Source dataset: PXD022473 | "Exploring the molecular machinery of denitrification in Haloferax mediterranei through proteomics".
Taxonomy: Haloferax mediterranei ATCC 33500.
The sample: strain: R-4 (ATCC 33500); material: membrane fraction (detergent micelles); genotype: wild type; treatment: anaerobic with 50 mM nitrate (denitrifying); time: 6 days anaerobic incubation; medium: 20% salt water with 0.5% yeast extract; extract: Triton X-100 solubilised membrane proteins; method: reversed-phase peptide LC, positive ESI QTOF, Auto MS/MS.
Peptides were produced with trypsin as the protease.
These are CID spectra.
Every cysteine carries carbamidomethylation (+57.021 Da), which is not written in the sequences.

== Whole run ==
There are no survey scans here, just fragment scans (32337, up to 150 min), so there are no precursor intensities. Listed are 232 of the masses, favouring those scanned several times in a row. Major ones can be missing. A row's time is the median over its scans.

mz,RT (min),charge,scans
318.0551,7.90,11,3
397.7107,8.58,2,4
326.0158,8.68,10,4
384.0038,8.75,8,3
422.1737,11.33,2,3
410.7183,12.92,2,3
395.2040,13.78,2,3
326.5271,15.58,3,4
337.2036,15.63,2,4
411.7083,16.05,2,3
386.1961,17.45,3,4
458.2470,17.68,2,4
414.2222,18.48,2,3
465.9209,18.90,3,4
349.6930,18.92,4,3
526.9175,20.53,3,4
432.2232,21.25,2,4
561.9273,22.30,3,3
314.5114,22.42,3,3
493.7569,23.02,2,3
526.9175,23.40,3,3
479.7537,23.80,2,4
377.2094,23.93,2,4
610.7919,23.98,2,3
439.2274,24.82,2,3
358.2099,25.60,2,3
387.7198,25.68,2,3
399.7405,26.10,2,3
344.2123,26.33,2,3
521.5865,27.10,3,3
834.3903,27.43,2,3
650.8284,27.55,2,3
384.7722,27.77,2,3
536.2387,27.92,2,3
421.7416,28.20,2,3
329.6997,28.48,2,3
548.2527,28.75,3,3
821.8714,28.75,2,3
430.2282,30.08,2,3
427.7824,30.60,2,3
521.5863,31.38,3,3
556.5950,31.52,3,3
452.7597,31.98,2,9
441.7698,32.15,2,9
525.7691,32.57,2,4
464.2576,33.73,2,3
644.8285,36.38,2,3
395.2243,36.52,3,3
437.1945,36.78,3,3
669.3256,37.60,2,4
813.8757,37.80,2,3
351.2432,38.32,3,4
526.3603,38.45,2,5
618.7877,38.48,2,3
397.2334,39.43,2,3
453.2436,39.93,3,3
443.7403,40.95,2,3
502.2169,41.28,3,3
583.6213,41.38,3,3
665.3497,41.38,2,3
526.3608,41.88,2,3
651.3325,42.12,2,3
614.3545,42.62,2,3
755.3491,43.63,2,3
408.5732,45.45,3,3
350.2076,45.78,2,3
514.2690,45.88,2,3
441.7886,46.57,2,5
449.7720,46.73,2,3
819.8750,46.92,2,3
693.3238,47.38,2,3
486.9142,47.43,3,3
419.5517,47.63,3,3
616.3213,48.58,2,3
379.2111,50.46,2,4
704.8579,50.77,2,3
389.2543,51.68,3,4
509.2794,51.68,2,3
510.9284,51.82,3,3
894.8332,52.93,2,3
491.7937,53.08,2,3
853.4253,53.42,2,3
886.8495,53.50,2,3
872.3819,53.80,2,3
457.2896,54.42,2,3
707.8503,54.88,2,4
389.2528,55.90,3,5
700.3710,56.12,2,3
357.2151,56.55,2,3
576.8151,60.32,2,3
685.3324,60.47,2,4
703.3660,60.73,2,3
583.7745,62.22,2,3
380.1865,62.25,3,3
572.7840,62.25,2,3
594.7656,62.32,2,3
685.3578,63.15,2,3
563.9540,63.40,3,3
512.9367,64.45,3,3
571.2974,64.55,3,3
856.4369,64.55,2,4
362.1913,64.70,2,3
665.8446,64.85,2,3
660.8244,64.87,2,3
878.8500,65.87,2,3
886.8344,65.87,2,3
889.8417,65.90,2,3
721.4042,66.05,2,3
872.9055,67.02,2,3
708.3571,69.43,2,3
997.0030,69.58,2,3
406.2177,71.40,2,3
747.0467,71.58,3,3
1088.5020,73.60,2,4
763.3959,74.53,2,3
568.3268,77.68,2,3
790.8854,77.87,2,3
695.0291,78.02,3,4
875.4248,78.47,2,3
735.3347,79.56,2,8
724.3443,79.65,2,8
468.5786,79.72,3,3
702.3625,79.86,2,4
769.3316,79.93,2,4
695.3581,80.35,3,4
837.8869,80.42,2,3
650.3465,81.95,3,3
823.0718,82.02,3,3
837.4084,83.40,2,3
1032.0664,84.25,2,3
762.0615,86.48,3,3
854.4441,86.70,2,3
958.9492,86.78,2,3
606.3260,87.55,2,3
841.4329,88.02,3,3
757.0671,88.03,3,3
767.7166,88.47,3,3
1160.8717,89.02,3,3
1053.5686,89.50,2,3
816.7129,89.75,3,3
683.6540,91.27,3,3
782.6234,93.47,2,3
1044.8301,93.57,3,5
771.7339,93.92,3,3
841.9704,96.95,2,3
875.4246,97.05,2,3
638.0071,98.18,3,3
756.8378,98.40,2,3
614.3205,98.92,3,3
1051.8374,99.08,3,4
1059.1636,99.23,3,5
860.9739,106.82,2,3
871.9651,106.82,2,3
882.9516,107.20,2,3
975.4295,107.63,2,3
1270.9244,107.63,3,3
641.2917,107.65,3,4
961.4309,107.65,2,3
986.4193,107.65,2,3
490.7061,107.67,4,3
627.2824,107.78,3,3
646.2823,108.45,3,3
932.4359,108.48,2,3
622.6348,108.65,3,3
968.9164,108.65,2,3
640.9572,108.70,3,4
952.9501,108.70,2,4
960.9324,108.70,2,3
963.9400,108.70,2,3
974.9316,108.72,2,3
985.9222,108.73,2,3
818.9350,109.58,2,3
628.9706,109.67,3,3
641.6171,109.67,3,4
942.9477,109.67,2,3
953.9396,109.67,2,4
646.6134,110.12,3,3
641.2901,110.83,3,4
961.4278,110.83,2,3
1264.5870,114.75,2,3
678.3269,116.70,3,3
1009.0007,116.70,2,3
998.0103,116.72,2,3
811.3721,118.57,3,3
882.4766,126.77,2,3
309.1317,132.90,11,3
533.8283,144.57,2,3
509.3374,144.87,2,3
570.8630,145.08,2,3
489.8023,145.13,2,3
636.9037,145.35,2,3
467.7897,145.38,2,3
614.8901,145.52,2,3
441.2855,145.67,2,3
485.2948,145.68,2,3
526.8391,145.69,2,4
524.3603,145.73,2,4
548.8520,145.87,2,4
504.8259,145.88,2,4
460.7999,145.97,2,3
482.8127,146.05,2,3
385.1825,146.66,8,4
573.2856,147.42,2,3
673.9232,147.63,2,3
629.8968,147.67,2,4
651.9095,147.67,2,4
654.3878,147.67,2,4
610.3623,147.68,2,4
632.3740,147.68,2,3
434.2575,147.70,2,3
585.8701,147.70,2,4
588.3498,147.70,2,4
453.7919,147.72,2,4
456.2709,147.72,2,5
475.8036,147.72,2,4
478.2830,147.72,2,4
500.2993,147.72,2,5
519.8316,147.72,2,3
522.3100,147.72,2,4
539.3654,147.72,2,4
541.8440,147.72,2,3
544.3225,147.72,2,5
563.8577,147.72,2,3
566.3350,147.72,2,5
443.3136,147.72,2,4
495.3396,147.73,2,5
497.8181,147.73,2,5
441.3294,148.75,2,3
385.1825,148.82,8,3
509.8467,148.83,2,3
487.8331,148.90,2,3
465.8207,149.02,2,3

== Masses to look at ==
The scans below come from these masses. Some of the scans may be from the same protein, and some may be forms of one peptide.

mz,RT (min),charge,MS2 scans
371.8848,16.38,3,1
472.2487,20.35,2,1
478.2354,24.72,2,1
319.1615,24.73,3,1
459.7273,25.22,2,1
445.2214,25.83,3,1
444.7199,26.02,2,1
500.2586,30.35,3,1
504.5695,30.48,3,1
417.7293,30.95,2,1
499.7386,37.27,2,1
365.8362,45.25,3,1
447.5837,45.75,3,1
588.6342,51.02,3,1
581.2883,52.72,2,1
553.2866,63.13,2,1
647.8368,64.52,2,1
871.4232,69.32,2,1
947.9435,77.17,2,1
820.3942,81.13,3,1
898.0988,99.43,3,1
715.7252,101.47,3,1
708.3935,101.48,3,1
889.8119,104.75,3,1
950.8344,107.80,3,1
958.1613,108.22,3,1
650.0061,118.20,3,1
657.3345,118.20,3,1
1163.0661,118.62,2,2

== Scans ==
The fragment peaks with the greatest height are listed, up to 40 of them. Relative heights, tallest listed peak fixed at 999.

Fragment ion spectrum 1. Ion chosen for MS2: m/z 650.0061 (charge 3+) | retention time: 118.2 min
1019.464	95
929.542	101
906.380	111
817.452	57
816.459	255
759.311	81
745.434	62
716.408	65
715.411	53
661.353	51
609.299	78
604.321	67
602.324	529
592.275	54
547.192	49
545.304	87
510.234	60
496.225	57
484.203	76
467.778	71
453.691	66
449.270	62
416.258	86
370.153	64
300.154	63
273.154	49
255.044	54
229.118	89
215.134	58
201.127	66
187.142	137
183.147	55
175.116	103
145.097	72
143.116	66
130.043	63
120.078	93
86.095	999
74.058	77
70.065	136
Candidate peptides:
- LDASDAGEFLITLGEQLR (99%)
Protein: Amphi-Trp domain-containing protein (HFX_1684, I3R580)
Identified fragments:
1019.464	95 (b10)
929.542	101 (y8)
906.380	111 (b9)
817.452	57 (n/a)
816.459	255 (y7)
759.311	81 (b8)
745.434	62 (n/a)
716.408	65 (n/a)
715.411	53 (y6)
661.353	51 (n/a)
609.299	78 (n/a)
604.321	67 (n/a)
602.324	529 (y5)
592.275	54 (n/a)
547.192	49 (n/a)
545.304	87 (y4)
510.234	60 (n/a)
496.225	57 (n/a)
484.203	76 (b5-H2O)
467.778	71 (n/a)
453.691	66 (n/a)
449.270	62 (n/a)
416.258	86 (y3)
370.153	64 (n/a)
300.154	63 (b3)
273.154	49 (y4²⁺)
255.044	54 (n/a)
229.118	89 (b2)
215.134	58 (n/a)
201.127	66 (a2)
187.142	137 (n/a)
183.147	55 (n/a)
175.116	103 (y1)
145.097	72 (n/a)
143.116	66 (n/a)
130.043	63 (n/a)
120.078	93 (imm(F))
86.095	999 (imm(L/I))
74.058	77 (n/a)
70.065	136 (n/a)

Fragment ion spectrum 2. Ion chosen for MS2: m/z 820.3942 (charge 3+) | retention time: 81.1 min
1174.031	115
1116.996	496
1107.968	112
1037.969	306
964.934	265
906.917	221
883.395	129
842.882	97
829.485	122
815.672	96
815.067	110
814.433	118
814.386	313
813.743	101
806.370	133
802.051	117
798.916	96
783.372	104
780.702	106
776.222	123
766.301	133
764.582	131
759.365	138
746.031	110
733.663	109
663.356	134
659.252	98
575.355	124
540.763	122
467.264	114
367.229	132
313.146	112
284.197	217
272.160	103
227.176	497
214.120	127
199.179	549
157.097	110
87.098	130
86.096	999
Candidate peptides:
- LLGTFDGAEVALHDAEVNASCNR (60%)
Protein: Aspartate-semialdehyde dehydrogenase (asd, I3R7G4), if the peptide is right
Identified fragments:
1174.031	115 (n/a)
1116.996	496 (y21²⁺)
1107.968	112 (n/a)
1037.969	306 (y19²⁺)
964.934	265 (n/a)
906.917	221 (y17²⁺)
883.395	129 (n/a)
842.882	97 (y15²⁺)
829.485	122 (n/a)
815.672	96 (n/a)
815.067	110 (n/a)
814.433	118 (n/a)
814.386	313 (precursor-H2O³⁺)
813.743	101 (n/a)
806.370	133 (n/a)
802.051	117 (n/a)
798.916	96 (n/a)
783.372	104 (n/a)
780.702	106 (n/a)
776.222	123 (n/a)
766.301	133 (n/a)
764.582	131 (n/a)
759.365	138 (n/a)
746.031	110 (n/a)
733.663	109 (n/a)
663.356	134 (n/a)
659.252	98 (n/a)
575.355	124 (n/a)
540.763	122 (n/a)
467.264	114 (n/a)
367.229	132 (b4-H2O)
313.146	112 (n/a)
284.197	217 (b3)
272.160	103 (internal LGT)
227.176	497 (b2)
214.120	127 (internal VN)
199.179	549 (a2)
157.097	110 (n/a)
87.098	130 (imm(L/I) 13C)
86.096	999 (imm(L/I))

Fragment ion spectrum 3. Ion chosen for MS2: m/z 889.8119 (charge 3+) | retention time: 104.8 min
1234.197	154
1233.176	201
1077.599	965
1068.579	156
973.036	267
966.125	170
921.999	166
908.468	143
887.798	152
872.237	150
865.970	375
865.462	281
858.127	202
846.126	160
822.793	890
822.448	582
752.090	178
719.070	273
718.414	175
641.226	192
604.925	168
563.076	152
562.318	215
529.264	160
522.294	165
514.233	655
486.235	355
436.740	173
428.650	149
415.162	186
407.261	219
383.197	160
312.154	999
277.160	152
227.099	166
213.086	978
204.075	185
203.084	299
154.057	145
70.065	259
Candidate peptides:
- MAPDVPLTIPEINPGHLDLIEVQR (90%)
Protein: Aspartate-semialdehyde dehydrogenase (asd, I3R7G4)
Identified fragments:
1234.197	154 (n/a)
1233.176	201 (y22²⁺)
1077.599	965 (y19²⁺)
1068.579	156 (y19-H2O²⁺)
973.036	267 (n/a)
966.125	170 (n/a)
921.999	166 (y16²⁺)
908.468	143 (n/a)
887.798	152 (n/a)
872.237	150 (n/a)
865.970	375 (y15²⁺ 13C)
865.462	281 (y15²⁺)
858.127	202 (n/a)
846.126	160 (y23³⁺)
822.793	890 (n/a)
822.448	582 (y22³⁺)
752.090	178 (n/a)
719.070	273 (n/a)
718.414	175 (n/a)
641.226	192 (n/a)
604.925	168 (n/a)
563.076	152 (n/a)
562.318	215 (n/a)
529.264	160 (n/a)
522.294	165 (internal PDVPL)
514.233	655 (b5)
486.235	355 (a5)
436.740	173 (y7²⁺)
428.650	149 (n/a)
415.162	186 (b4)
407.261	219 (n/a)
383.197	160 (n/a)
312.154	999 (internal PDV)
277.160	152 (n/a)
227.099	166 (n/a)
213.086	978 (n/a)
204.075	185 (n/a)
203.084	299 (b2)
154.057	145 (n/a)
70.065	259 (imm(P))

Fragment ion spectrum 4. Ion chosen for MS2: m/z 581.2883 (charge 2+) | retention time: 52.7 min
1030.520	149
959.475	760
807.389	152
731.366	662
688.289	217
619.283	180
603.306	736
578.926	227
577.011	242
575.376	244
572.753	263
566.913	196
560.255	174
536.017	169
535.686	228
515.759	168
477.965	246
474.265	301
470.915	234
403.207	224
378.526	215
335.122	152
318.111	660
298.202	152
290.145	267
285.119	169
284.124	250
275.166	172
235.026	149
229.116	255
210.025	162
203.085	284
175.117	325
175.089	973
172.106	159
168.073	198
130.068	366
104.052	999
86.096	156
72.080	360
Candidate peptides:
- MADLQEALDR (90%)
Protein: histidine kinase (baeS, I3R4I5)
Identified fragments:
1030.520	149 (y9)
959.475	760 (y8)
807.389	152 (n/a)
731.366	662 (y6)
688.289	217 (b6)
619.283	180 (n/a)
603.306	736 (y5)
578.926	227 (n/a)
577.011	242 (n/a)
575.376	244 (n/a)
572.753	263 (n/a)
566.913	196 (n/a)
560.255	174 (n/a)
536.017	169 (n/a)
535.686	228 (n/a)
515.759	168 (y9²⁺)
477.965	246 (n/a)
474.265	301 (y4)
470.915	234 (n/a)
403.207	224 (n/a)
378.526	215 (n/a)
335.122	152 (n/a)
318.111	660 (b3)
298.202	152 (n/a)
290.145	267 (y2)
285.119	169 (n/a)
284.124	250 (n/a)
275.166	172 (n/a)
235.026	149 (n/a)
229.116	255 (internal DL)
210.025	162 (n/a)
203.085	284 (b2)
175.117	325 (y1)
175.089	973 (a2)
172.106	159 (n/a)
168.073	198 (n/a)
130.068	366 (n/a)
104.052	999 (imm(M))
86.096	156 (imm(L/I))
72.080	360 (n/a)

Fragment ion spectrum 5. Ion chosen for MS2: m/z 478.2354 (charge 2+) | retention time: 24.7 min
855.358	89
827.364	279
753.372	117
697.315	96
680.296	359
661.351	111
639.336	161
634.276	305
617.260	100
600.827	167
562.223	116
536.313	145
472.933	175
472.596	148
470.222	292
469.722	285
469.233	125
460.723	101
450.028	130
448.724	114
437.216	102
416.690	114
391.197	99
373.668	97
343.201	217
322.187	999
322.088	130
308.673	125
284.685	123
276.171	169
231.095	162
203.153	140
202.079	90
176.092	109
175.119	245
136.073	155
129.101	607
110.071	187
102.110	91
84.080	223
Candidate peptides:
- KFDQDFR (99%)
Protein: Amphi-Trp domain-containing protein (HFX_1684, I3R580)
Identified fragments:
855.358	89 (n/a)
827.364	279 (y6)
753.372	117 (n/a)
697.315	96 (n/a)
680.296	359 (y5)
661.351	111 (n/a)
639.336	161 (n/a)
634.276	305 (b5)
617.260	100 (b5-NH3)
600.827	167 (n/a)
562.223	116 (n/a)
536.313	145 (n/a)
472.933	175 (n/a)
472.596	148 (n/a)
470.222	292 (precursor-NH3²⁺ 13C)
469.722	285 (precursor-NH3²⁺)
469.233	125 (precursor-H2O²⁺)
460.723	101 (n/a)
450.028	130 (n/a)
448.724	114 (n/a)
437.216	102 (y3)
416.690	114 (n/a)
391.197	99 (b3)
373.668	97 (n/a)
343.201	217 (n/a)
322.187	999 (y2)
322.088	130 (n/a)
308.673	125 (n/a)
284.685	123 (n/a)
276.171	169 (b2)
231.095	162 (n/a)
203.153	140 (n/a)
202.079	90 (n/a)
176.092	109 (n/a)
175.119	245 (y1)
136.073	155 (n/a)
129.101	607 (n/a)
110.071	187 (n/a)
102.110	91 (n/a)
84.080	223 (imm(K-NH3))

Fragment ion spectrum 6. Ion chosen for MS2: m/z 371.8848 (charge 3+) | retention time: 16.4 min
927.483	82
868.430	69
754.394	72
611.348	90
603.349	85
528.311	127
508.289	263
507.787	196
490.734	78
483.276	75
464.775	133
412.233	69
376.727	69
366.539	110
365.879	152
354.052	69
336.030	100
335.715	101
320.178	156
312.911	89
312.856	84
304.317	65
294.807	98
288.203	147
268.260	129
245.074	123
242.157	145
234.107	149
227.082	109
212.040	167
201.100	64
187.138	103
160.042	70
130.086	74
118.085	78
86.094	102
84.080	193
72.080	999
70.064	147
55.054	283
Candidate peptides:
- VSRPAQLTNK (90%)
Protein: DUF4268 domain-containing protein (HFX_0897, I3R308)
Identified fragments:
927.483	82 (n/a)
868.430	69 (n/a)
754.394	72 (n/a)
611.348	90 (n/a)
603.349	85 (y5)
528.311	127 (n/a)
508.289	263 (n/a)
507.787	196 (y9²⁺)
490.734	78 (n/a)
483.276	75 (n/a)
464.775	133 (n/a)
412.233	69 (internal SRPA)
376.727	69 (b7²⁺)
366.539	110 (n/a)
365.879	152 (precursor-H2O³⁺)
354.052	69 (n/a)
336.030	100 (n/a)
335.715	101 (n/a)
320.178	156 (b6²⁺)
312.911	89 (n/a)
312.856	84 (n/a)
304.317	65 (n/a)
294.807	98 (n/a)
288.203	147 (n/a)
268.260	129 (n/a)
245.074	123 (n/a)
242.157	145 (n/a)
234.107	149 (n/a)
227.082	109 (n/a)
212.040	167 (n/a)
201.100	64 (n/a)
187.138	103 (n/a)
160.042	70 (n/a)
130.086	74 (y1-NH3)
118.085	78 (n/a)
86.094	102 (imm(L/I))
84.080	193 (imm(K-NH3))
72.080	999 (imm(V))
70.064	147 (imm(P))
55.054	283 (n/a)

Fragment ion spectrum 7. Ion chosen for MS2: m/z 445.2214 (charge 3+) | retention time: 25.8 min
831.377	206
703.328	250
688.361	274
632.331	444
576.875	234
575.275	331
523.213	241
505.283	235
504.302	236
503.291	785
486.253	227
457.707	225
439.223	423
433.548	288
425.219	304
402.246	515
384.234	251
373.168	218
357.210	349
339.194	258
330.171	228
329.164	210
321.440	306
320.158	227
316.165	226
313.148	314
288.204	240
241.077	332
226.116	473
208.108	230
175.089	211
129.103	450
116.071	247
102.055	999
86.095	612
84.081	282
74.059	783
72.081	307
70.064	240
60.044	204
Candidate peptides:
- DKIESEETNLR (90%)
Protein: DUF4268 domain-containing protein (HFX_0897, I3R308)
Identified fragments:
831.377	206 (b7)
703.328	250 (n/a)
688.361	274 (n/a)
632.331	444 (y5)
576.875	234 (n/a)
575.275	331 (n/a)
523.213	241 (n/a)
505.283	235 (n/a)
504.302	236 (n/a)
503.291	785 (y4)
486.253	227 (b4)
457.707	225 (b8-H2O²⁺)
439.223	423 (precursor-H2O³⁺)
433.548	288 (n/a)
425.219	304 (n/a)
402.246	515 (y3)
384.234	251 (y3-H2O)
373.168	218 (n/a)
357.210	349 (b3)
339.194	258 (n/a)
330.171	228 (n/a)
329.164	210 (n/a)
321.440	306 (n/a)
320.158	227 (n/a)
316.165	226 (n/a)
313.148	314 (n/a)
288.204	240 (y2)
241.077	332 (n/a)
226.116	473 (b2-H2O)
208.108	230 (n/a)
175.089	211 (n/a)
129.103	450 (n/a)
116.071	247 (n/a)
102.055	999 (imm(E))
86.095	612 (imm(L/I))
84.081	282 (imm(K-NH3))
74.059	783 (imm(T))
72.081	307 (n/a)
70.064	240 (n/a)
60.044	204 (imm(S))

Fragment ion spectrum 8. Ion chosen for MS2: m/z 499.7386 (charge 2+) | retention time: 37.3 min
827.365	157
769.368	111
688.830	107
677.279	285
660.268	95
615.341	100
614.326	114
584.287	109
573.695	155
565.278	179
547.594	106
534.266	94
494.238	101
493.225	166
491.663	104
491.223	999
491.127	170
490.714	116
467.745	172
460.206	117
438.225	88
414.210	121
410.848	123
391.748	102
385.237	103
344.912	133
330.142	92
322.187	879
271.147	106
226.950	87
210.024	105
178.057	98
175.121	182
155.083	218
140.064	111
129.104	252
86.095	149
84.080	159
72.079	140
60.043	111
Relative to scan 5, the neutral mass is about 43.01 Da heavier. The peaks in common include scan 5's y1, y2 and y6. Shifted by that mass: scan 5's b5 to 677.279.
Candidate peptides:
- K[+43.0058]FDQDFR (55%)
- [+43.0058]-KFDQDFR (35%)
Positional isomers that this scan does not fully resolve.
Protein: Amphi-Trp domain-containing protein (HFX_1684, I3R580)
Identified fragments for the leading candidate:
827.365	157 (y6)
769.368	111 (n/a)
688.830	107 (n/a)
677.279	285 (b5)
660.268	95 (b5-NH3)
615.341	100 (n/a)
614.326	114 (n/a)
584.287	109 (n/a)
573.695	155 (n/a)
565.278	179 (y4)
547.594	106 (n/a)
534.266	94 (n/a)
494.238	101 (n/a)
493.225	166 (n/a)
491.663	104 (n/a)
491.223	999 (precursor-NH3²⁺)
491.127	170 (n/a)
490.714	116 (n/a)
467.745	172 (n/a)
460.206	117 (n/a)
438.225	88 (n/a)
414.210	121 (n/a)
410.848	123 (n/a)
391.748	102 (n/a)
385.237	103 (n/a)
344.912	133 (n/a)
330.142	92 (b5-H2O²⁺)
322.187	879 (y2)
271.147	106 (n/a)
226.950	87 (n/a)
210.024	105 (n/a)
178.057	98 (n/a)
175.121	182 (y1)
155.083	218 (n/a)
140.064	111 (n/a)
129.104	252 (n/a)
86.095	149 (n/a)
84.080	159 (n/a)
72.079	140 (n/a)
60.043	111 (n/a)

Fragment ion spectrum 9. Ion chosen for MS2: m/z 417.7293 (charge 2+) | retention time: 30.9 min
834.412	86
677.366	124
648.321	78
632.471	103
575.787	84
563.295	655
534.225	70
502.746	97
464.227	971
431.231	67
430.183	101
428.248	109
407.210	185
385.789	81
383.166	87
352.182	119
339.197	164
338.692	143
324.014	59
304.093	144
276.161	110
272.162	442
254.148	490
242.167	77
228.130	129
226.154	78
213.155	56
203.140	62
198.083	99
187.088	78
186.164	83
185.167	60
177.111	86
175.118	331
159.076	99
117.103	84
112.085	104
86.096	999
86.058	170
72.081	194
Candidate peptides:
- GTIVGMTR (99%)
Protein: Glycerol kinase (glpK, I3R4Z8)
Identified fragments:
834.412	86 (n/a)
677.366	124 (n/a)
648.321	78 (n/a)
632.471	103 (n/a)
575.787	84 (n/a)
563.295	655 (y5)
534.225	70 (n/a)
502.746	97 (n/a)
464.227	971 (y4)
431.231	67 (n/a)
430.183	101 (n/a)
428.248	109 (b5)
407.210	185 (y3)
385.789	81 (n/a)
383.166	87 (n/a)
352.182	119 (n/a)
339.197	164 (n/a)
338.692	143 (y6²⁺)
324.014	59 (n/a)
304.093	144 (n/a)
276.161	110 (y2)
272.162	442 (b3)
254.148	490 (b3-H2O)
242.167	77 (n/a)
228.130	129 (n/a)
226.154	78 (n/a)
213.155	56 (n/a)
203.140	62 (n/a)
198.083	99 (n/a)
187.088	78 (n/a)
186.164	83 (n/a)
185.167	60 (n/a)
177.111	86 (n/a)
175.118	331 (y1)
159.076	99 (b2)
117.103	84 (n/a)
112.085	104 (n/a)
86.096	999 (imm(L/I))
86.058	170 (n/a)
72.081	194 (imm(V))

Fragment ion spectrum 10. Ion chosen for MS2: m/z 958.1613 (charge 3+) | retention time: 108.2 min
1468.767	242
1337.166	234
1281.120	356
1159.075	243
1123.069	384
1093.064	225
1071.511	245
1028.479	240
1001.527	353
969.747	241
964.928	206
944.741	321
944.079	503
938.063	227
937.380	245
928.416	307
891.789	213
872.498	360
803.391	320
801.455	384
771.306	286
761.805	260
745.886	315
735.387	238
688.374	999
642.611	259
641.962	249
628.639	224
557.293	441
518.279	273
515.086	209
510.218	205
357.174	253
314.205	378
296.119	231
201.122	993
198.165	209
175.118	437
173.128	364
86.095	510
Candidate peptides:
- TVINEALNDALLDPEQLEAIGITNQR with a sodium ion in place of a proton (+21.982 Da); the site is not settled (40%)
Protein: Glycerol kinase (glpK, I3R4Z8), if the peptide is right
Identified fragments:
1468.767	242 (y13)
1337.166	234 (n/a)
1281.120	356 (n/a)
1159.075	243 (n/a)
1123.069	384 (y20²⁺)
1093.064	225 (n/a)
1071.511	245 (n/a)
1028.479	240 (n/a)
1001.527	353 (y9)
969.747	241 (n/a)
964.928	206 (n/a)
944.741	321 (n/a)
944.079	503 (n/a)
938.063	227 (n/a)
937.380	245 (n/a)
928.416	307 (n/a)
891.789	213 (n/a)
872.498	360 (y8)
803.391	320 (y14²⁺)
801.455	384 (y7)
771.306	286 (n/a)
761.805	260 (n/a)
745.886	315 (n/a)
735.387	238 (n/a)
688.374	999 (y6)
642.611	259 (n/a)
641.962	249 (n/a)
628.639	224 (n/a)
557.293	441 (b5)
518.279	273 (n/a)
515.086	209 (n/a)
510.218	205 (n/a)
357.174	253 (internal INE)
314.205	378 (b3)
296.119	231 (n/a)
201.122	993 (b2)
198.165	209 (n/a)
175.118	437 (y1)
173.128	364 (a2)
86.095	510 (imm(L/I))

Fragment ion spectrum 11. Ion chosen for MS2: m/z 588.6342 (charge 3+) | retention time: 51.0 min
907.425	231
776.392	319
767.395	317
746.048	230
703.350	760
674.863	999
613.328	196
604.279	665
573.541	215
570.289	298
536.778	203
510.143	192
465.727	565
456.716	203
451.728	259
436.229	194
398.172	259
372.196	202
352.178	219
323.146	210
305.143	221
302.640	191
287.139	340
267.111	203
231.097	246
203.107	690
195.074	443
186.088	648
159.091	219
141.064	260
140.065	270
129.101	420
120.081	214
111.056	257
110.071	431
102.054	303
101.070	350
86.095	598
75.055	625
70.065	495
Candidate peptides:
- ETGQPIHNAIVWQDR (90%)
Protein: Glycerol kinase (glpK, I3R4Z8)
Identified fragments:
907.425	231 (n/a)
776.392	319 (n/a)
767.395	317 (y13²⁺)
746.048	230 (n/a)
703.350	760 (y5)
674.863	999 (y11²⁺)
613.328	196 (n/a)
604.279	665 (y4)
573.541	215 (n/a)
570.289	298 (n/a)
536.778	203 (n/a)
510.143	192 (n/a)
465.727	565 (b9-H2O²⁺)
456.716	203 (n/a)
451.728	259 (n/a)
436.229	194 (internal IHNA)
398.172	259 (b4-H2O)
372.196	202 (n/a)
352.178	219 (y5²⁺)
323.146	210 (internal HNA)
305.143	221 (n/a)
302.640	191 (y4²⁺)
287.139	340 (n/a)
267.111	203 (n/a)
231.097	246 (b2)
203.107	690 (n/a)
195.074	443 (n/a)
186.088	648 (internal GQ)
159.091	219 (imm(W))
141.064	260 (n/a)
140.065	270 (n/a)
129.101	420 (n/a)
120.081	214 (n/a)
111.056	257 (n/a)
110.071	431 (imm(H))
102.054	303 (a1)
101.070	350 (imm(Q))
86.095	598 (imm(L/I))
75.055	625 (n/a)
70.065	495 (imm(P))

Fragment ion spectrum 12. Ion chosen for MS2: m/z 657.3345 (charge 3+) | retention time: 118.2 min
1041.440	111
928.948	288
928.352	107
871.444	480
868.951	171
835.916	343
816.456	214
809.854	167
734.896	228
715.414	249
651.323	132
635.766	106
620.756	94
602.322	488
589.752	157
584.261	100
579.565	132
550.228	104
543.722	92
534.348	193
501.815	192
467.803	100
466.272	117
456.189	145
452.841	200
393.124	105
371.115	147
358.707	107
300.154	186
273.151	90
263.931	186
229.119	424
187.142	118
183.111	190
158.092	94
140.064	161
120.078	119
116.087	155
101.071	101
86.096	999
Relative to scan 1, this peptide measures about 21.99 Da heavier. Shared peaks include that scan's b2, b3, y4²⁺, y5, y6 and y7. Shifted by that mass: scan 1's b9 to 928.352, b10 to 1041.440.
Candidate peptides:
- LDASDAGEFLITLGEQLR with a sodium ion in place of a proton (+21.982 Da) (unlocalised) (90%)
Protein: Amphi-Trp domain-containing protein (HFX_1684, I3R580)
Identified fragments:
1041.440	111 (b10)
928.948	288 (y17²⁺)
928.352	107 (b9)
871.444	480 (y16²⁺)
868.951	171 (n/a)
835.916	343 (y15²⁺)
816.456	214 (y7)
809.854	167 (n/a)
734.896	228 (y13²⁺)
715.414	249 (y6)
651.323	132 (precursor-H2O³⁺)
635.766	106 (n/a)
620.756	94 (n/a)
602.322	488 (y5)
589.752	157 (n/a)
584.261	100 (n/a)
579.565	132 (n/a)
550.228	104 (n/a)
543.722	92 (n/a)
534.348	193 (n/a)
501.815	192 (n/a)
467.803	100 (n/a)
466.272	117 (n/a)
456.189	145 (n/a)
452.841	200 (n/a)
393.124	105 (n/a)
371.115	147 (n/a)
358.707	107 (n/a)
300.154	186 (b3)
273.151	90 (y4²⁺)
263.931	186 (n/a)
229.119	424 (b2)
187.142	118 (n/a)
183.111	190 (n/a)
158.092	94 (y1-NH3)
140.064	161 (n/a)
120.078	119 (imm(F))
116.087	155 (n/a)
101.071	101 (imm(Q))
86.096	999 (imm(L/I))

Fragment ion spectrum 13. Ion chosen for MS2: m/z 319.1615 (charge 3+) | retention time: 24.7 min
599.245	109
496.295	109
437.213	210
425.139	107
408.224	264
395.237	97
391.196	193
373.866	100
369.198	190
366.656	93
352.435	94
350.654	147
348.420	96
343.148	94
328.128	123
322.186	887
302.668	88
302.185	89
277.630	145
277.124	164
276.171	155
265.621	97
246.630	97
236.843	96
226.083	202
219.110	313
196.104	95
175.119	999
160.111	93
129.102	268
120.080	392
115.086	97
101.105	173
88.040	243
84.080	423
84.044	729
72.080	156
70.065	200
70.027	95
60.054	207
Same neutral mass as scan 5, in a different charge state and at about the same time. Recurring here: scan 5's b2, b3, y1, y2 and y3.
Candidate peptides:
- KFDQDFR (90%)
Protein: Amphi-Trp domain-containing protein (HFX_1684, I3R580)
Identified fragments:
599.245	109 (n/a)
496.295	109 (n/a)
437.213	210 (y3)
425.139	107 (n/a)
408.224	264 (n/a)
395.237	97 (n/a)
391.196	193 (b3)
373.866	100 (n/a)
369.198	190 (n/a)
366.656	93 (n/a)
352.435	94 (n/a)
350.654	147 (n/a)
348.420	96 (n/a)
343.148	94 (n/a)
328.128	123 (n/a)
322.186	887 (y2)
302.668	88 (n/a)
302.185	89 (n/a)
277.630	145 (n/a)
277.124	164 (n/a)
276.171	155 (b2)
265.621	97 (n/a)
246.630	97 (n/a)
236.843	96 (n/a)
226.083	202 (n/a)
219.110	313 (y3²⁺)
196.104	95 (b3²⁺)
175.119	999 (y1)
160.111	93 (n/a)
129.102	268 (n/a)
120.080	392 (imm(F))
115.086	97 (n/a)
101.105	173 (n/a)
88.040	243 (imm(D))
84.080	423 (imm(K-NH3))
84.044	729 (imm(Q-NH3))
72.080	156 (n/a)
70.065	200 (n/a)
70.027	95 (n/a)
60.054	207 (n/a)

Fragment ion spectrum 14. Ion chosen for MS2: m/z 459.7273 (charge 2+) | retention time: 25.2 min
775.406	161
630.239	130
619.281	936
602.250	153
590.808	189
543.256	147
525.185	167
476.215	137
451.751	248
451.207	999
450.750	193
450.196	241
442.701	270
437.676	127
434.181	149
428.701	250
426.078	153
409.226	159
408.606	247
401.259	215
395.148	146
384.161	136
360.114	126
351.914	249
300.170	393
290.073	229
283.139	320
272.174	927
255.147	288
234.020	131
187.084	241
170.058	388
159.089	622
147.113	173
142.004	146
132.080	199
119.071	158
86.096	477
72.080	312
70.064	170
Candidate peptides:
- WLNENSR (75%)
Protein: DUF4268 domain-containing protein (HFX_0897, I3R308), if the peptide is right
Identified fragments:
775.406	161 (n/a)
630.239	130 (n/a)
619.281	936 (y5)
602.250	153 (y5-NH3)
590.808	189 (n/a)
543.256	147 (b4)
525.185	167 (n/a)
476.215	137 (n/a)
451.751	248 (n/a)
451.207	999 (precursor-NH3²⁺)
450.750	193 (n/a)
450.196	241 (n/a)
442.701	270 (n/a)
437.676	127 (n/a)
434.181	149 (n/a)
428.701	250 (n/a)
426.078	153 (n/a)
409.226	159 (n/a)
408.606	247 (n/a)
401.259	215 (n/a)
395.148	146 (n/a)
384.161	136 (n/a)
360.114	126 (n/a)
351.914	249 (n/a)
300.170	393 (b2)
290.073	229 (n/a)
283.139	320 (n/a)
272.174	927 (a2)
255.147	288 (n/a)
234.020	131 (n/a)
187.084	241 (n/a)
170.058	388 (n/a)
159.089	622 (imm(W))
147.113	173 (n/a)
142.004	146 (n/a)
132.080	199 (n/a)
119.071	158 (n/a)
86.096	477 (imm(L/I))
72.080	312 (n/a)
70.064	170 (n/a)

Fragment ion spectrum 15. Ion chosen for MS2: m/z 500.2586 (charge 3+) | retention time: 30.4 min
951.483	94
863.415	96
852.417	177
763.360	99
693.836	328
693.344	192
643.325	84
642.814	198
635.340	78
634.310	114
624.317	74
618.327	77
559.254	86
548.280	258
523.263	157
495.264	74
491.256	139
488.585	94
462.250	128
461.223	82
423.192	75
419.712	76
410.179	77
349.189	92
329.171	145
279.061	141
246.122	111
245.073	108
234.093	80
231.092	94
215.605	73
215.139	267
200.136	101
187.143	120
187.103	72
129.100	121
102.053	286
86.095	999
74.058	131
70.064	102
Candidate peptides:
- LTGNHITDVTNASR (90%)
Protein: Glycerol kinase (glpK, I3R4Z8)
Identified fragments:
951.483	94 (b9)
863.415	96 (y8)
852.417	177 (b8)
763.360	99 (n/a)
693.836	328 (n/a)
693.344	192 (y13²⁺)
643.325	84 (n/a)
642.814	198 (y12²⁺)
635.340	78 (n/a)
634.310	114 (y12-NH3²⁺)
624.317	74 (n/a)
618.327	77 (b6-H2O)
559.254	86 (n/a)
548.280	258 (y5)
523.263	157 (b5)
495.264	74 (a5)
491.256	139 (n/a)
488.585	94 (n/a)
462.250	128 (n/a)
461.223	82 (n/a)
423.192	75 (n/a)
419.712	76 (n/a)
410.179	77 (internal TGNH)
349.189	92 (n/a)
329.171	145 (n/a)
279.061	141 (n/a)
246.122	111 (n/a)
245.073	108 (n/a)
234.093	80 (n/a)
231.092	94 (n/a)
215.605	73 (y4-NH3²⁺)
215.139	267 (b2)
200.136	101 (n/a)
187.143	120 (a2)
187.103	72 (n/a)
129.100	121 (n/a)
102.053	286 (n/a)
86.095	999 (imm(L/I))
74.058	131 (n/a)
70.064	102 (n/a)

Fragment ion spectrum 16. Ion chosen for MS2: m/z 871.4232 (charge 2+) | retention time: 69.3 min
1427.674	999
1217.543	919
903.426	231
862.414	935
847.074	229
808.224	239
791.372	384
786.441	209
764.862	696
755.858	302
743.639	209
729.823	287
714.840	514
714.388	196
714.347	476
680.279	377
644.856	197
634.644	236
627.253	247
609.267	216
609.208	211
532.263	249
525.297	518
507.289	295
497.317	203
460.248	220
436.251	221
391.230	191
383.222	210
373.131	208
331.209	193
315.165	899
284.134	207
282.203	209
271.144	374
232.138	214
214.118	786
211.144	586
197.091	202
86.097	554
Candidate peptides:
- VNTPIPDDVAEMEVGR (90%)
Protein: Aspartate-semialdehyde dehydrogenase (asd, I3R7G4)
Identified fragments:
1427.674	999 (y13)
1217.543	919 (y11)
903.426	231 (n/a)
862.414	935 (precursor-H2O²⁺)
847.074	229 (n/a)
808.224	239 (n/a)
791.372	384 (y7)
786.441	209 (n/a)
764.862	696 (y14²⁺)
755.858	302 (y14-H2O²⁺)
743.639	209 (n/a)
729.823	287 (n/a)
714.840	514 (n/a)
714.388	196 (n/a)
714.347	476 (y13²⁺)
680.279	377 (n/a)
644.856	197 (n/a)
634.644	236 (n/a)
627.253	247 (n/a)
609.267	216 (y11²⁺)
609.208	211 (n/a)
532.263	249 (n/a)
525.297	518 (b5)
507.289	295 (b5-H2O)
497.317	203 (n/a)
460.248	220 (y4)
436.251	221 (n/a)
391.230	191 (n/a)
383.222	210 (n/a)
373.131	208 (n/a)
331.209	193 (y3)
315.165	899 (b3)
284.134	207 (n/a)
282.203	209 (n/a)
271.144	374 (n/a)
232.138	214 (y2)
214.118	786 (b2)
211.144	586 (internal PI)
197.091	202 (b2-NH3)
86.097	554 (imm(L/I))

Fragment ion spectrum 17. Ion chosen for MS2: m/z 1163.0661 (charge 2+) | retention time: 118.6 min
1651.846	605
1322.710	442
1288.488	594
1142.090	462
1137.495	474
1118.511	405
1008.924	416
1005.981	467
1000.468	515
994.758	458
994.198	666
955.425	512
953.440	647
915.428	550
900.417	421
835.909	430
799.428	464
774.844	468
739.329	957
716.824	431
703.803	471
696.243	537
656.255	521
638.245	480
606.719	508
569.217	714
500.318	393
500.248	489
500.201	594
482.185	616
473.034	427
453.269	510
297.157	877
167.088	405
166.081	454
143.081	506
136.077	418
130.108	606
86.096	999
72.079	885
Candidate peptides: none found

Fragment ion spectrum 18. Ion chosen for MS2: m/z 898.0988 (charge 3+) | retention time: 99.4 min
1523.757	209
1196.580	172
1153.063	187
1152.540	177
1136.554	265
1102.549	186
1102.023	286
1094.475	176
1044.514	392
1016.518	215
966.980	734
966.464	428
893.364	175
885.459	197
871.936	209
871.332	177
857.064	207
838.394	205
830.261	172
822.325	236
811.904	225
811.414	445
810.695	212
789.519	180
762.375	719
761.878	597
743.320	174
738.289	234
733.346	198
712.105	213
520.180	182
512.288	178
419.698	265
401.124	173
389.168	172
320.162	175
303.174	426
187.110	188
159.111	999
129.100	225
Candidate peptides:
- SVDSTDGVYFVPAFAGLGAPHWDQR (90%)
Protein: Glycerol kinase (glpK, I3R4Z8)
Identified fragments:
1523.757	209 (n/a)
1196.580	172 (n/a)
1153.063	187 (n/a)
1152.540	177 (b11-H2O)
1136.554	265 (y10)
1102.549	186 (n/a)
1102.023	286 (y20²⁺)
1094.475	176 (n/a)
1044.514	392 (y19²⁺)
1016.518	215 (n/a)
966.980	734 (n/a)
966.464	428 (y8)
893.364	175 (n/a)
885.459	197 (n/a)
871.936	209 (n/a)
871.332	177 (n/a)
857.064	207 (n/a)
838.394	205 (y6)
830.261	172 (n/a)
822.325	236 (n/a)
811.904	225 (n/a)
811.414	445 (y15²⁺)
810.695	212 (n/a)
789.519	180 (n/a)
762.375	719 (y14²⁺ 13C)
761.878	597 (y14²⁺)
743.320	174 (b8-H2O)
738.289	234 (n/a)
733.346	198 (n/a)
712.105	213 (n/a)
520.180	182 (n/a)
512.288	178 (n/a)
419.698	265 (y6²⁺)
401.124	173 (n/a)
389.168	172 (b4)
320.162	175 (internal GVY)
303.174	426 (y2)
187.110	188 (b2)
159.111	999 (a2)
129.100	225 (n/a)

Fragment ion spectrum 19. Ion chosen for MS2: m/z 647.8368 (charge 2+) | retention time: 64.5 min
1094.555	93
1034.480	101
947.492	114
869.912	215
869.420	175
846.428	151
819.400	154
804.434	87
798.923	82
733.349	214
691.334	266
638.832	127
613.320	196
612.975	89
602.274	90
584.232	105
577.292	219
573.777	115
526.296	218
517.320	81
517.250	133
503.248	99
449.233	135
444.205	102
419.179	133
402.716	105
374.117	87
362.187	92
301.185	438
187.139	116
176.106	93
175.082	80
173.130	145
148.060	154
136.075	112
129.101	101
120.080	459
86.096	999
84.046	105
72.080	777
Candidate peptides:
- LSFTINTVEDR (90%)
Protein: DUF4268 domain-containing protein (HFX_0897, I3R308)
Identified fragments:
1094.555	93 (y9)
1034.480	101 (n/a)
947.492	114 (y8)
869.912	215 (n/a)
869.420	175 (n/a)
846.428	151 (y7)
819.400	154 (n/a)
804.434	87 (n/a)
798.923	82 (n/a)
733.349	214 (y6)
691.334	266 (n/a)
638.832	127 (precursor-H2O²⁺)
613.320	196 (n/a)
612.975	89 (n/a)
602.274	90 (y5-NH3)
584.232	105 (n/a)
577.292	219 (n/a)
573.777	115 (n/a)
526.296	218 (n/a)
517.320	81 (n/a)
517.250	133 (n/a)
503.248	99 (n/a)
449.233	135 (b4)
444.205	102 (n/a)
419.179	133 (n/a)
402.716	105 (n/a)
374.117	87 (n/a)
362.187	92 (n/a)
301.185	438 (n/a)
187.139	116 (n/a)
176.106	93 (n/a)
175.082	80 (n/a)
173.130	145 (a2)
148.060	154 (n/a)
136.075	112 (n/a)
129.101	101 (n/a)
120.080	459 (imm(F))
86.096	999 (imm(L/I))
84.046	105 (imm(E-H2O))
72.080	777 (imm(V))

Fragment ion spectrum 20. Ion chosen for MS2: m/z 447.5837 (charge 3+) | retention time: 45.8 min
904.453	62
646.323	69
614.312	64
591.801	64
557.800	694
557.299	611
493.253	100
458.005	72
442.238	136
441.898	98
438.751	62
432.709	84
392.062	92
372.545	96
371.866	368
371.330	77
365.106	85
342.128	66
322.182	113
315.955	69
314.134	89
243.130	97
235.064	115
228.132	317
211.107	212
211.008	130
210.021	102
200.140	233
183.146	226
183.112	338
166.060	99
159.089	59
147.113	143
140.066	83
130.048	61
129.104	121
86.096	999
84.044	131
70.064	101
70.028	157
Candidate peptides:
- LNPIEKPSEWK (90%)
Protein: DUF4268 domain-containing protein (HFX_0897, I3R308)
Identified fragments:
904.453	62 (n/a)
646.323	69 (y5)
614.312	64 (y10²⁺)
591.801	64 (n/a)
557.800	694 (y9²⁺ 13C)
557.299	611 (y9²⁺)
493.253	100 (n/a)
458.005	72 (n/a)
442.238	136 (n/a)
441.898	98 (precursor-NH3³⁺)
438.751	62 (n/a)
432.709	84 (n/a)
392.062	92 (n/a)
372.545	96 (n/a)
371.866	368 (y9³⁺)
371.330	77 (n/a)
365.106	85 (n/a)
342.128	66 (n/a)
322.182	113 (n/a)
315.955	69 (n/a)
314.134	89 (internal PSE)
243.130	97 (n/a)
235.064	115 (n/a)
228.132	317 (b2)
211.107	212 (b2-NH3)
211.008	130 (n/a)
210.021	102 (n/a)
200.140	233 (a2)
183.146	226 (n/a)
183.112	338 (n/a)
166.060	99 (n/a)
159.089	59 (imm(W))
147.113	143 (y1)
140.066	83 (n/a)
130.048	61 (n/a)
129.104	121 (n/a)
86.096	999 (imm(L/I))
84.044	131 (imm(E-H2O))
70.064	101 (imm(P))
70.028	157 (n/a)

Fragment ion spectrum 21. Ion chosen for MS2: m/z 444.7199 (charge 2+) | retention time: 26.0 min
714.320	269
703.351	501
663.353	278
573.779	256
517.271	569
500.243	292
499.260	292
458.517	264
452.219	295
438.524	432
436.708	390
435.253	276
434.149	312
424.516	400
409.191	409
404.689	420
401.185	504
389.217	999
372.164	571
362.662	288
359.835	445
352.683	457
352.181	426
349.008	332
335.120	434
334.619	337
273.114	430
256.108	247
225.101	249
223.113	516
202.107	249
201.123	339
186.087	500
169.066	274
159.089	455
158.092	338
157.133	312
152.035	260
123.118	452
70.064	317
Candidate peptides:
- ANWQVDR (95%)
Protein: Glycerol kinase (glpK, I3R4Z8)
Identified fragments:
714.320	269 (b6)
703.351	501 (y5)
663.353	278 (n/a)
573.779	256 (n/a)
517.271	569 (y4)
500.243	292 (y4-NH3)
499.260	292 (y4-H2O)
458.517	264 (n/a)
452.219	295 (n/a)
438.524	432 (n/a)
436.708	390 (n/a)
435.253	276 (n/a)
434.149	312 (n/a)
424.516	400 (n/a)
409.191	409 (n/a)
404.689	420 (n/a)
401.185	504 (n/a)
389.217	999 (y3)
372.164	571 (b3)
362.662	288 (n/a)
359.835	445 (n/a)
352.683	457 (n/a)
352.181	426 (y5²⁺)
349.008	332 (n/a)
335.120	434 (n/a)
334.619	337 (n/a)
273.114	430 (n/a)
256.108	247 (n/a)
225.101	249 (n/a)
223.113	516 (n/a)
202.107	249 (n/a)
201.123	339 (n/a)
186.087	500 (b2)
169.066	274 (n/a)
159.089	455 (imm(W))
158.092	338 (a2)
157.133	312 (n/a)
152.035	260 (n/a)
123.118	452 (n/a)
70.064	317 (n/a)

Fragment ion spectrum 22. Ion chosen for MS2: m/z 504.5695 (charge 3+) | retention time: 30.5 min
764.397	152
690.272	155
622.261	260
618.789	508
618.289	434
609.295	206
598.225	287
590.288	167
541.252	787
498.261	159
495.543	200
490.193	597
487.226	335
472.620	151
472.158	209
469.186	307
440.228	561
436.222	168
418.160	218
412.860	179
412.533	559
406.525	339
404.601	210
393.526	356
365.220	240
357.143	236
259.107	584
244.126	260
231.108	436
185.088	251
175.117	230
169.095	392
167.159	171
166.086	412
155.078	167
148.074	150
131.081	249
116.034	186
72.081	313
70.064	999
Candidate peptides:
- EFGPSDPQNVEHR (90%)
Protein: Glycerol kinase (glpK, I3R4Z8)
Identified fragments:
764.397	152 (n/a)
690.272	155 (n/a)
622.261	260 (n/a)
618.789	508 (y11²⁺ 13C)
618.289	434 (y11²⁺)
609.295	206 (y11-H2O²⁺)
598.225	287 (n/a)
590.288	167 (n/a)
541.252	787 (y9²⁺)
498.261	159 (n/a)
495.543	200 (n/a)
490.193	597 (n/a)
487.226	335 (n/a)
472.620	151 (n/a)
472.158	209 (n/a)
469.186	307 (n/a)
440.228	561 (y7²⁺)
436.222	168 (n/a)
418.160	218 (n/a)
412.860	179 (n/a)
412.533	559 (y11³⁺)
406.525	339 (n/a)
404.601	210 (n/a)
393.526	356 (y10³⁺)
365.220	240 (n/a)
357.143	236 (internal GPSD)
259.107	584 (b2-H2O)
244.126	260 (n/a)
231.108	436 (n/a)
185.088	251 (n/a)
175.117	230 (y1)
169.095	392 (n/a)
167.159	171 (n/a)
166.086	412 (n/a)
155.078	167 (n/a)
148.074	150 (n/a)
131.081	249 (n/a)
116.034	186 (n/a)
72.081	313 (imm(V))
70.064	999 (imm(P))

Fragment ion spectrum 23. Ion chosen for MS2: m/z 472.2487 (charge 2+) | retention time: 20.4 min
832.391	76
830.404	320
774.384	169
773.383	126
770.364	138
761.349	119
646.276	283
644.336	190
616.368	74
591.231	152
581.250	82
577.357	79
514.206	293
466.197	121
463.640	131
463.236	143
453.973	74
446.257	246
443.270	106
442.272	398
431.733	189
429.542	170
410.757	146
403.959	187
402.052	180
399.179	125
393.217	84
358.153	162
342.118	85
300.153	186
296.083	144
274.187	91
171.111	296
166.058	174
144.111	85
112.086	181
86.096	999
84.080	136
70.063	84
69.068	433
Candidate peptides:
- IGESDPAVR (99%)
Protein: DUF4268 domain-containing protein (HFX_0897, I3R308)
Identified fragments:
832.391	76 (n/a)
830.404	320 (y8)
774.384	169 (n/a)
773.383	126 (y7)
770.364	138 (n/a)
761.349	119 (n/a)
646.276	283 (n/a)
644.336	190 (y6)
616.368	74 (n/a)
591.231	152 (n/a)
581.250	82 (b6-H2O)
577.357	79 (n/a)
514.206	293 (n/a)
466.197	121 (n/a)
463.640	131 (n/a)
463.236	143 (precursor-H2O²⁺)
453.973	74 (n/a)
446.257	246 (n/a)
443.270	106 (n/a)
442.272	398 (y4)
431.733	189 (n/a)
429.542	170 (n/a)
410.757	146 (n/a)
403.959	187 (n/a)
402.052	180 (n/a)
399.179	125 (n/a)
393.217	84 (n/a)
358.153	162 (n/a)
342.118	85 (n/a)
300.153	186 (b3)
296.083	144 (n/a)
274.187	91 (y2)
171.111	296 (b2)
166.058	174 (n/a)
144.111	85 (n/a)
112.086	181 (imm(R-NH3))
86.096	999 (imm(L/I))
84.080	136 (n/a)
70.063	84 (imm(P))
69.068	433 (n/a)

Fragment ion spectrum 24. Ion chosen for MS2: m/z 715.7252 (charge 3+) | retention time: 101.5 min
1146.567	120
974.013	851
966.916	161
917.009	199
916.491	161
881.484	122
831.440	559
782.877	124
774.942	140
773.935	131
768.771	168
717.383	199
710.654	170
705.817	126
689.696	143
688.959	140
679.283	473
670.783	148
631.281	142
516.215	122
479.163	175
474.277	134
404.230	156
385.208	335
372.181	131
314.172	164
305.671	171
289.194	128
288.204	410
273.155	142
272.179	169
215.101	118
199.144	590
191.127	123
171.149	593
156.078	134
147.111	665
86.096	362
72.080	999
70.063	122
Candidate peptides: not identified

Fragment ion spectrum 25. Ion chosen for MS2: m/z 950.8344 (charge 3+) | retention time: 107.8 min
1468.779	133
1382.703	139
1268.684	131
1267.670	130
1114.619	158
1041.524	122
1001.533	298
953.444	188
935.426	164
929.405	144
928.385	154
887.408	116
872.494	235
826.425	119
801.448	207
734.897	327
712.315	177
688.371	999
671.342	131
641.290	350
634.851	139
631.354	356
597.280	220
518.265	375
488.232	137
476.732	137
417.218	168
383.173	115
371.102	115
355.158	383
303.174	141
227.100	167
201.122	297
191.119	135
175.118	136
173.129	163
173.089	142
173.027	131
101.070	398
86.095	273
Candidate peptides:
- TVINEALNDALLDPEQLEAIGITNQR (99%)
Protein: Glycerol kinase (glpK, I3R4Z8)
Identified fragments:
1468.779	133 (y13)
1382.703	139 (b13)
1268.684	131 (b12 13C)
1267.670	130 (b12)
1114.619	158 (y10)
1041.524	122 (b10)
1001.533	298 (y9)
953.444	188 (b9-NH3)
935.426	164 (n/a)
929.405	144 (n/a)
928.385	154 (n/a)
887.408	116 (n/a)
872.494	235 (y8)
826.425	119 (n/a)
801.448	207 (y7)
734.897	327 (y13²⁺)
712.315	177 (n/a)
688.371	999 (y6)
671.342	131 (y6-NH3)
641.290	350 (n/a)
634.851	139 (n/a)
631.354	356 (y5)
597.280	220 (n/a)
518.265	375 (y4)
488.232	137 (n/a)
476.732	137 (n/a)
417.218	168 (y3)
383.173	115 (n/a)
371.102	115 (n/a)
355.158	383 (internal PEQ)
303.174	141 (y2)
227.100	167 (internal PE)
201.122	297 (b2)
191.119	135 (n/a)
175.118	136 (y1)
173.129	163 (a2)
173.089	142 (n/a)
173.027	131 (n/a)
101.070	398 (imm(Q))
86.095	273 (imm(L/I))

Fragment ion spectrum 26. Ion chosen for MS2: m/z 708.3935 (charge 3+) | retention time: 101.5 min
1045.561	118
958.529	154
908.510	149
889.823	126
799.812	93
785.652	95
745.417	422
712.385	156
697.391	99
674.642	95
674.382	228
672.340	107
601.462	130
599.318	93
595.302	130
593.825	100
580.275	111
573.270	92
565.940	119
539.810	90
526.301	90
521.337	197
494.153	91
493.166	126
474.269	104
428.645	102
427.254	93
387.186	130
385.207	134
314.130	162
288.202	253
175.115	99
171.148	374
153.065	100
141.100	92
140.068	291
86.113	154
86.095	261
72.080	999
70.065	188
Candidate peptides:
- VVDAVDIPVVASGGVASLADIR (90%)
Protein: 1-(5-phosphoribosyl)-5-[(5-phosphoribosylamino)methylideneamino] imidazole-4-carboxamide isomerase (hisA, I3R8T5)
Identified fragments:
1045.561	118 (y11)
958.529	154 (y10)
908.510	149 (b9)
889.823	126 (n/a)
799.812	93 (n/a)
785.652	95 (n/a)
745.417	422 (y7)
712.385	156 (b7)
697.391	99 (y15-H2O²⁺)
674.642	95 (n/a)
674.382	228 (y6)
672.340	107 (n/a)
601.462	130 (n/a)
599.318	93 (n/a)
595.302	130 (n/a)
593.825	100 (n/a)
580.275	111 (n/a)
573.270	92 (n/a)
565.940	119 (n/a)
539.810	90 (n/a)
526.301	90 (n/a)
521.337	197 (n/a)
494.153	91 (n/a)
493.166	126 (n/a)
474.269	104 (y4)
428.645	102 (n/a)
427.254	93 (n/a)
387.186	130 (internal SLAD)
385.207	134 (b4)
314.130	162 (n/a)
288.202	253 (y2)
175.115	99 (n/a)
171.148	374 (a2)
153.065	100 (n/a)
141.100	92 (n/a)
140.068	291 (n/a)
86.113	154 (n/a)
86.095	261 (imm(L/I))
72.080	999 (imm(V))
70.065	188 (imm(P))

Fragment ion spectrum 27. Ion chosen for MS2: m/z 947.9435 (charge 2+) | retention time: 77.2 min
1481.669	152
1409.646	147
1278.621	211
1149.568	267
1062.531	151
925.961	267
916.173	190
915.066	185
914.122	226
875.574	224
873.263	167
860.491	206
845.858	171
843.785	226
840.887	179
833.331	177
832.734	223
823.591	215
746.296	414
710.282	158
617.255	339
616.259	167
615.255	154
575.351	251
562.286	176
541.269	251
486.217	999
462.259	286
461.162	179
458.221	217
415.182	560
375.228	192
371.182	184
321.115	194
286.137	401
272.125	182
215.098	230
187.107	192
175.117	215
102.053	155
Candidate peptides:
- DVAEAMESDSGIDLSSLR (99%)
Protein: Glycerol kinase (glpK, I3R4Z8)
Identified fragments:
1481.669	152 (n/a)
1409.646	147 (y13)
1278.621	211 (y12)
1149.568	267 (y11)
1062.531	151 (y10)
925.961	267 (n/a)
916.173	190 (n/a)
915.066	185 (n/a)
914.122	226 (n/a)
875.574	224 (n/a)
873.263	167 (n/a)
860.491	206 (y8)
845.858	171 (n/a)
843.785	226 (n/a)
840.887	179 (y16²⁺)
833.331	177 (b8)
832.734	223 (n/a)
823.591	215 (n/a)
746.296	414 (b7)
710.282	158 (n/a)
617.255	339 (b6)
616.259	167 (n/a)
615.255	154 (n/a)
575.351	251 (y5)
562.286	176 (n/a)
541.269	251 (n/a)
486.217	999 (b5)
462.259	286 (y4)
461.162	179 (n/a)
458.221	217 (a5)
415.182	560 (b4)
375.228	192 (y3)
371.182	184 (n/a)
321.115	194 (n/a)
286.137	401 (b3)
272.125	182 (n/a)
215.098	230 (b2)
187.107	192 (a2)
175.117	215 (y1)
102.053	155 (imm(E))

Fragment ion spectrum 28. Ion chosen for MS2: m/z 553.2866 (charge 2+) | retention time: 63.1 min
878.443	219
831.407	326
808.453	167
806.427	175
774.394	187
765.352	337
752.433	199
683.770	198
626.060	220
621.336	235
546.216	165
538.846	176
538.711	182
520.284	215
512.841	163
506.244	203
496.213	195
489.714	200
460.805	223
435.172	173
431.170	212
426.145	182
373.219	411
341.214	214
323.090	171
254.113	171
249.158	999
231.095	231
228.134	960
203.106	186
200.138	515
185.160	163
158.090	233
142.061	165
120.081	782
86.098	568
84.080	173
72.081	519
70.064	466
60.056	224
Candidate peptides:
- NLLANFEER (75%)
Protein: Ferredoxin--nitrite reductase (nirA2, I3R5V5), if the peptide is right
Identified fragments:
878.443	219 (y7)
831.407	326 (n/a)
808.453	167 (n/a)
806.427	175 (n/a)
774.394	187 (n/a)
765.352	337 (y6)
752.433	199 (n/a)
683.770	198 (n/a)
626.060	220 (n/a)
621.336	235 (n/a)
546.216	165 (n/a)
538.846	176 (n/a)
538.711	182 (n/a)
520.284	215 (n/a)
512.841	163 (n/a)
506.244	203 (n/a)
496.213	195 (n/a)
489.714	200 (n/a)
460.805	223 (n/a)
435.172	173 (n/a)
431.170	212 (n/a)
426.145	182 (n/a)
373.219	411 (n/a)
341.214	214 (b3)
323.090	171 (n/a)
254.113	171 (n/a)
249.158	999 (n/a)
231.095	231 (n/a)
228.134	960 (b2)
203.106	186 (n/a)
200.138	515 (a2)
185.160	163 (n/a)
158.090	233 (y1-NH3)
142.061	165 (n/a)
120.081	782 (imm(F))
86.098	568 (imm(L/I))
84.080	173 (n/a)
72.081	519 (n/a)
70.064	466 (n/a)
60.056	224 (n/a)

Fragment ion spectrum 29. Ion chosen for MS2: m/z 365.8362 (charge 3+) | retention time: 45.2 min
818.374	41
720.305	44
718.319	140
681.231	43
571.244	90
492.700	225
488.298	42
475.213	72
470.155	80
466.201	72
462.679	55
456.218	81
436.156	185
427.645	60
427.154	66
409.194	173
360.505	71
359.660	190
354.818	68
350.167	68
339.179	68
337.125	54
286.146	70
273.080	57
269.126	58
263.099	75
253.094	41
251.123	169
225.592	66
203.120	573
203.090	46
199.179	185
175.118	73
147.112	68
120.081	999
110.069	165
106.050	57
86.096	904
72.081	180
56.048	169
Candidate peptides:
- FMVFDHDGK (99%)
Protein: Glycerol kinase (glpK, I3R4Z8)
Identified fragments:
818.374	41 (n/a)
720.305	44 (n/a)
718.319	140 (n/a)
681.231	43 (n/a)
571.244	90 (y5)
492.700	225 (n/a)
488.298	42 (n/a)
475.213	72 (n/a)
470.155	80 (n/a)
466.201	72 (n/a)
462.679	55 (n/a)
456.218	81 (y4)
436.156	185 (n/a)
427.645	60 (n/a)
427.154	66 (n/a)
409.194	173 (y7²⁺)
360.505	71 (n/a)
359.660	190 (y6²⁺)
354.818	68 (n/a)
350.167	68 (n/a)
339.179	68 (n/a)
337.125	54 (n/a)
286.146	70 (n/a)
273.080	57 (n/a)
269.126	58 (n/a)
263.099	75 (n/a)
253.094	41 (n/a)
251.123	169 (a2)
225.592	66 (n/a)
203.120	573 (n/a)
203.090	46 (n/a)
199.179	185 (n/a)
175.118	73 (n/a)
147.112	68 (y1)
120.081	999 (imm(F))
110.069	165 (imm(H))
106.050	57 (n/a)
86.096	904 (n/a)
72.081	180 (imm(V))
56.048	169 (n/a)

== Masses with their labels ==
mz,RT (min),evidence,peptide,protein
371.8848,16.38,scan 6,VSRPAQLTNK,DUF4268 domain-containing protein (I3R308)
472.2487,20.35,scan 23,IGESDPAVR,DUF4268 domain-containing protein (I3R308)
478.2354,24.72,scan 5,KFDQDFR,Amphi-Trp domain-containing protein (I3R580)
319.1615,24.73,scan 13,KFDQDFR,Amphi-Trp domain-containing protein (I3R580)
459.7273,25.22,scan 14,WLNENSR (uncertain),"DUF4268 domain-containing protein (I3R308), if the peptide is right"
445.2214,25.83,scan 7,DKIESEETNLR,DUF4268 domain-containing protein (I3R308)
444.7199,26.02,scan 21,ANWQVDR,glpK
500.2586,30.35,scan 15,LTGNHITDVTNASR,glpK
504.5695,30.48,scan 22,EFGPSDPQNVEHR,glpK
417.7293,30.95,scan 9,GTIVGMTR,glpK
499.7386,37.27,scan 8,K[+43.0058]FDQDFR (site uncertain),Amphi-Trp domain-containing protein (I3R580)
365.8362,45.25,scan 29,FMVFDHDGK,glpK
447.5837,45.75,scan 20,LNPIEKPSEWK,DUF4268 domain-containing protein (I3R308)
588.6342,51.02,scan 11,ETGQPIHNAIVWQDR,glpK
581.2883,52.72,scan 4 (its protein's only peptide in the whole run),MADLQEALDR,baeS (rests on one peptide)
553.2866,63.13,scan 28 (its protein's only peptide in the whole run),NLLANFEER (uncertain),"nirA2, if the peptide is right (rests on one peptide)"
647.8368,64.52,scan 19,LSFTINTVEDR,DUF4268 domain-containing protein (I3R308)
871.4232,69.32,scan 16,VNTPIPDDVAEMEVGR,asd
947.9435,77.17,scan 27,DVAEAMESDSGIDLSSLR,glpK
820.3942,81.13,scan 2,LLGTFDGAEVALHDAEVNASCNR (uncertain),"asd, if the peptide is right"
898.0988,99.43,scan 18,SVDSTDGVYFVPAFAGLGAPHWDQR,glpK
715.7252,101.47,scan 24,no label,-
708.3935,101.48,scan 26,VVDAVDIPVVASGGVASLADIR,hisA
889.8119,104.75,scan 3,MAPDVPLTIPEINPGHLDLIEVQR,asd
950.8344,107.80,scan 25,TVINEALNDALLDPEQLEAIGITNQR,glpK
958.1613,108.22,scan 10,TVINEALNDALLDPEQLEAIGITNQR with a sodium ion in place of a proton (+21.982 Da); the site is not settled (only a guess),"glpK, if the peptide is right"
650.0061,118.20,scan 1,LDASDAGEFLITLGEQLR,Amphi-Trp domain-containing protein (I3R580)
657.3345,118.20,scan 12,LDASDAGEFLITLGEQLR with a sodium ion in place of a proton (+21.982 Da); the site is not settled,Amphi-Trp domain-containing protein (I3R580)
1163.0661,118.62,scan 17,no label,-

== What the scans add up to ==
- Scans 1, 5, 8, 12 and 13: 2 peptides of Amphi-Trp domain-containing protein (HFX_1684, I3R580). These scans cover residues 33-57 of its 111 residues.
- Scans 3 and 16: 2 peptides of Aspartate-semialdehyde dehydrogenase (asd, I3R7G4). These scans cover residues 52-67 and 112-135 of its 344 residues. Scan 2 may belong here too.
- Scans 6, 7, 19, 20 and 23: 5 peptides of DUF4268 domain-containing protein (HFX_0897, I3R308). These scans cover residues 141-160, 186-196, 217-227 and 278-287 of its 316 residues. Scan 14 may belong here too.
- Scans 9, 11, 15, 18, 21, 22, 25, 27 and 29: 9 peptides of Glycerol kinase (glpK, I3R4Z8). These scans cover residues 19-27, 59-84, 93-107, 184-197, 346-370, 373-380, 401-418 and 473-492 of its 512 residues. Scan 10 may belong here too.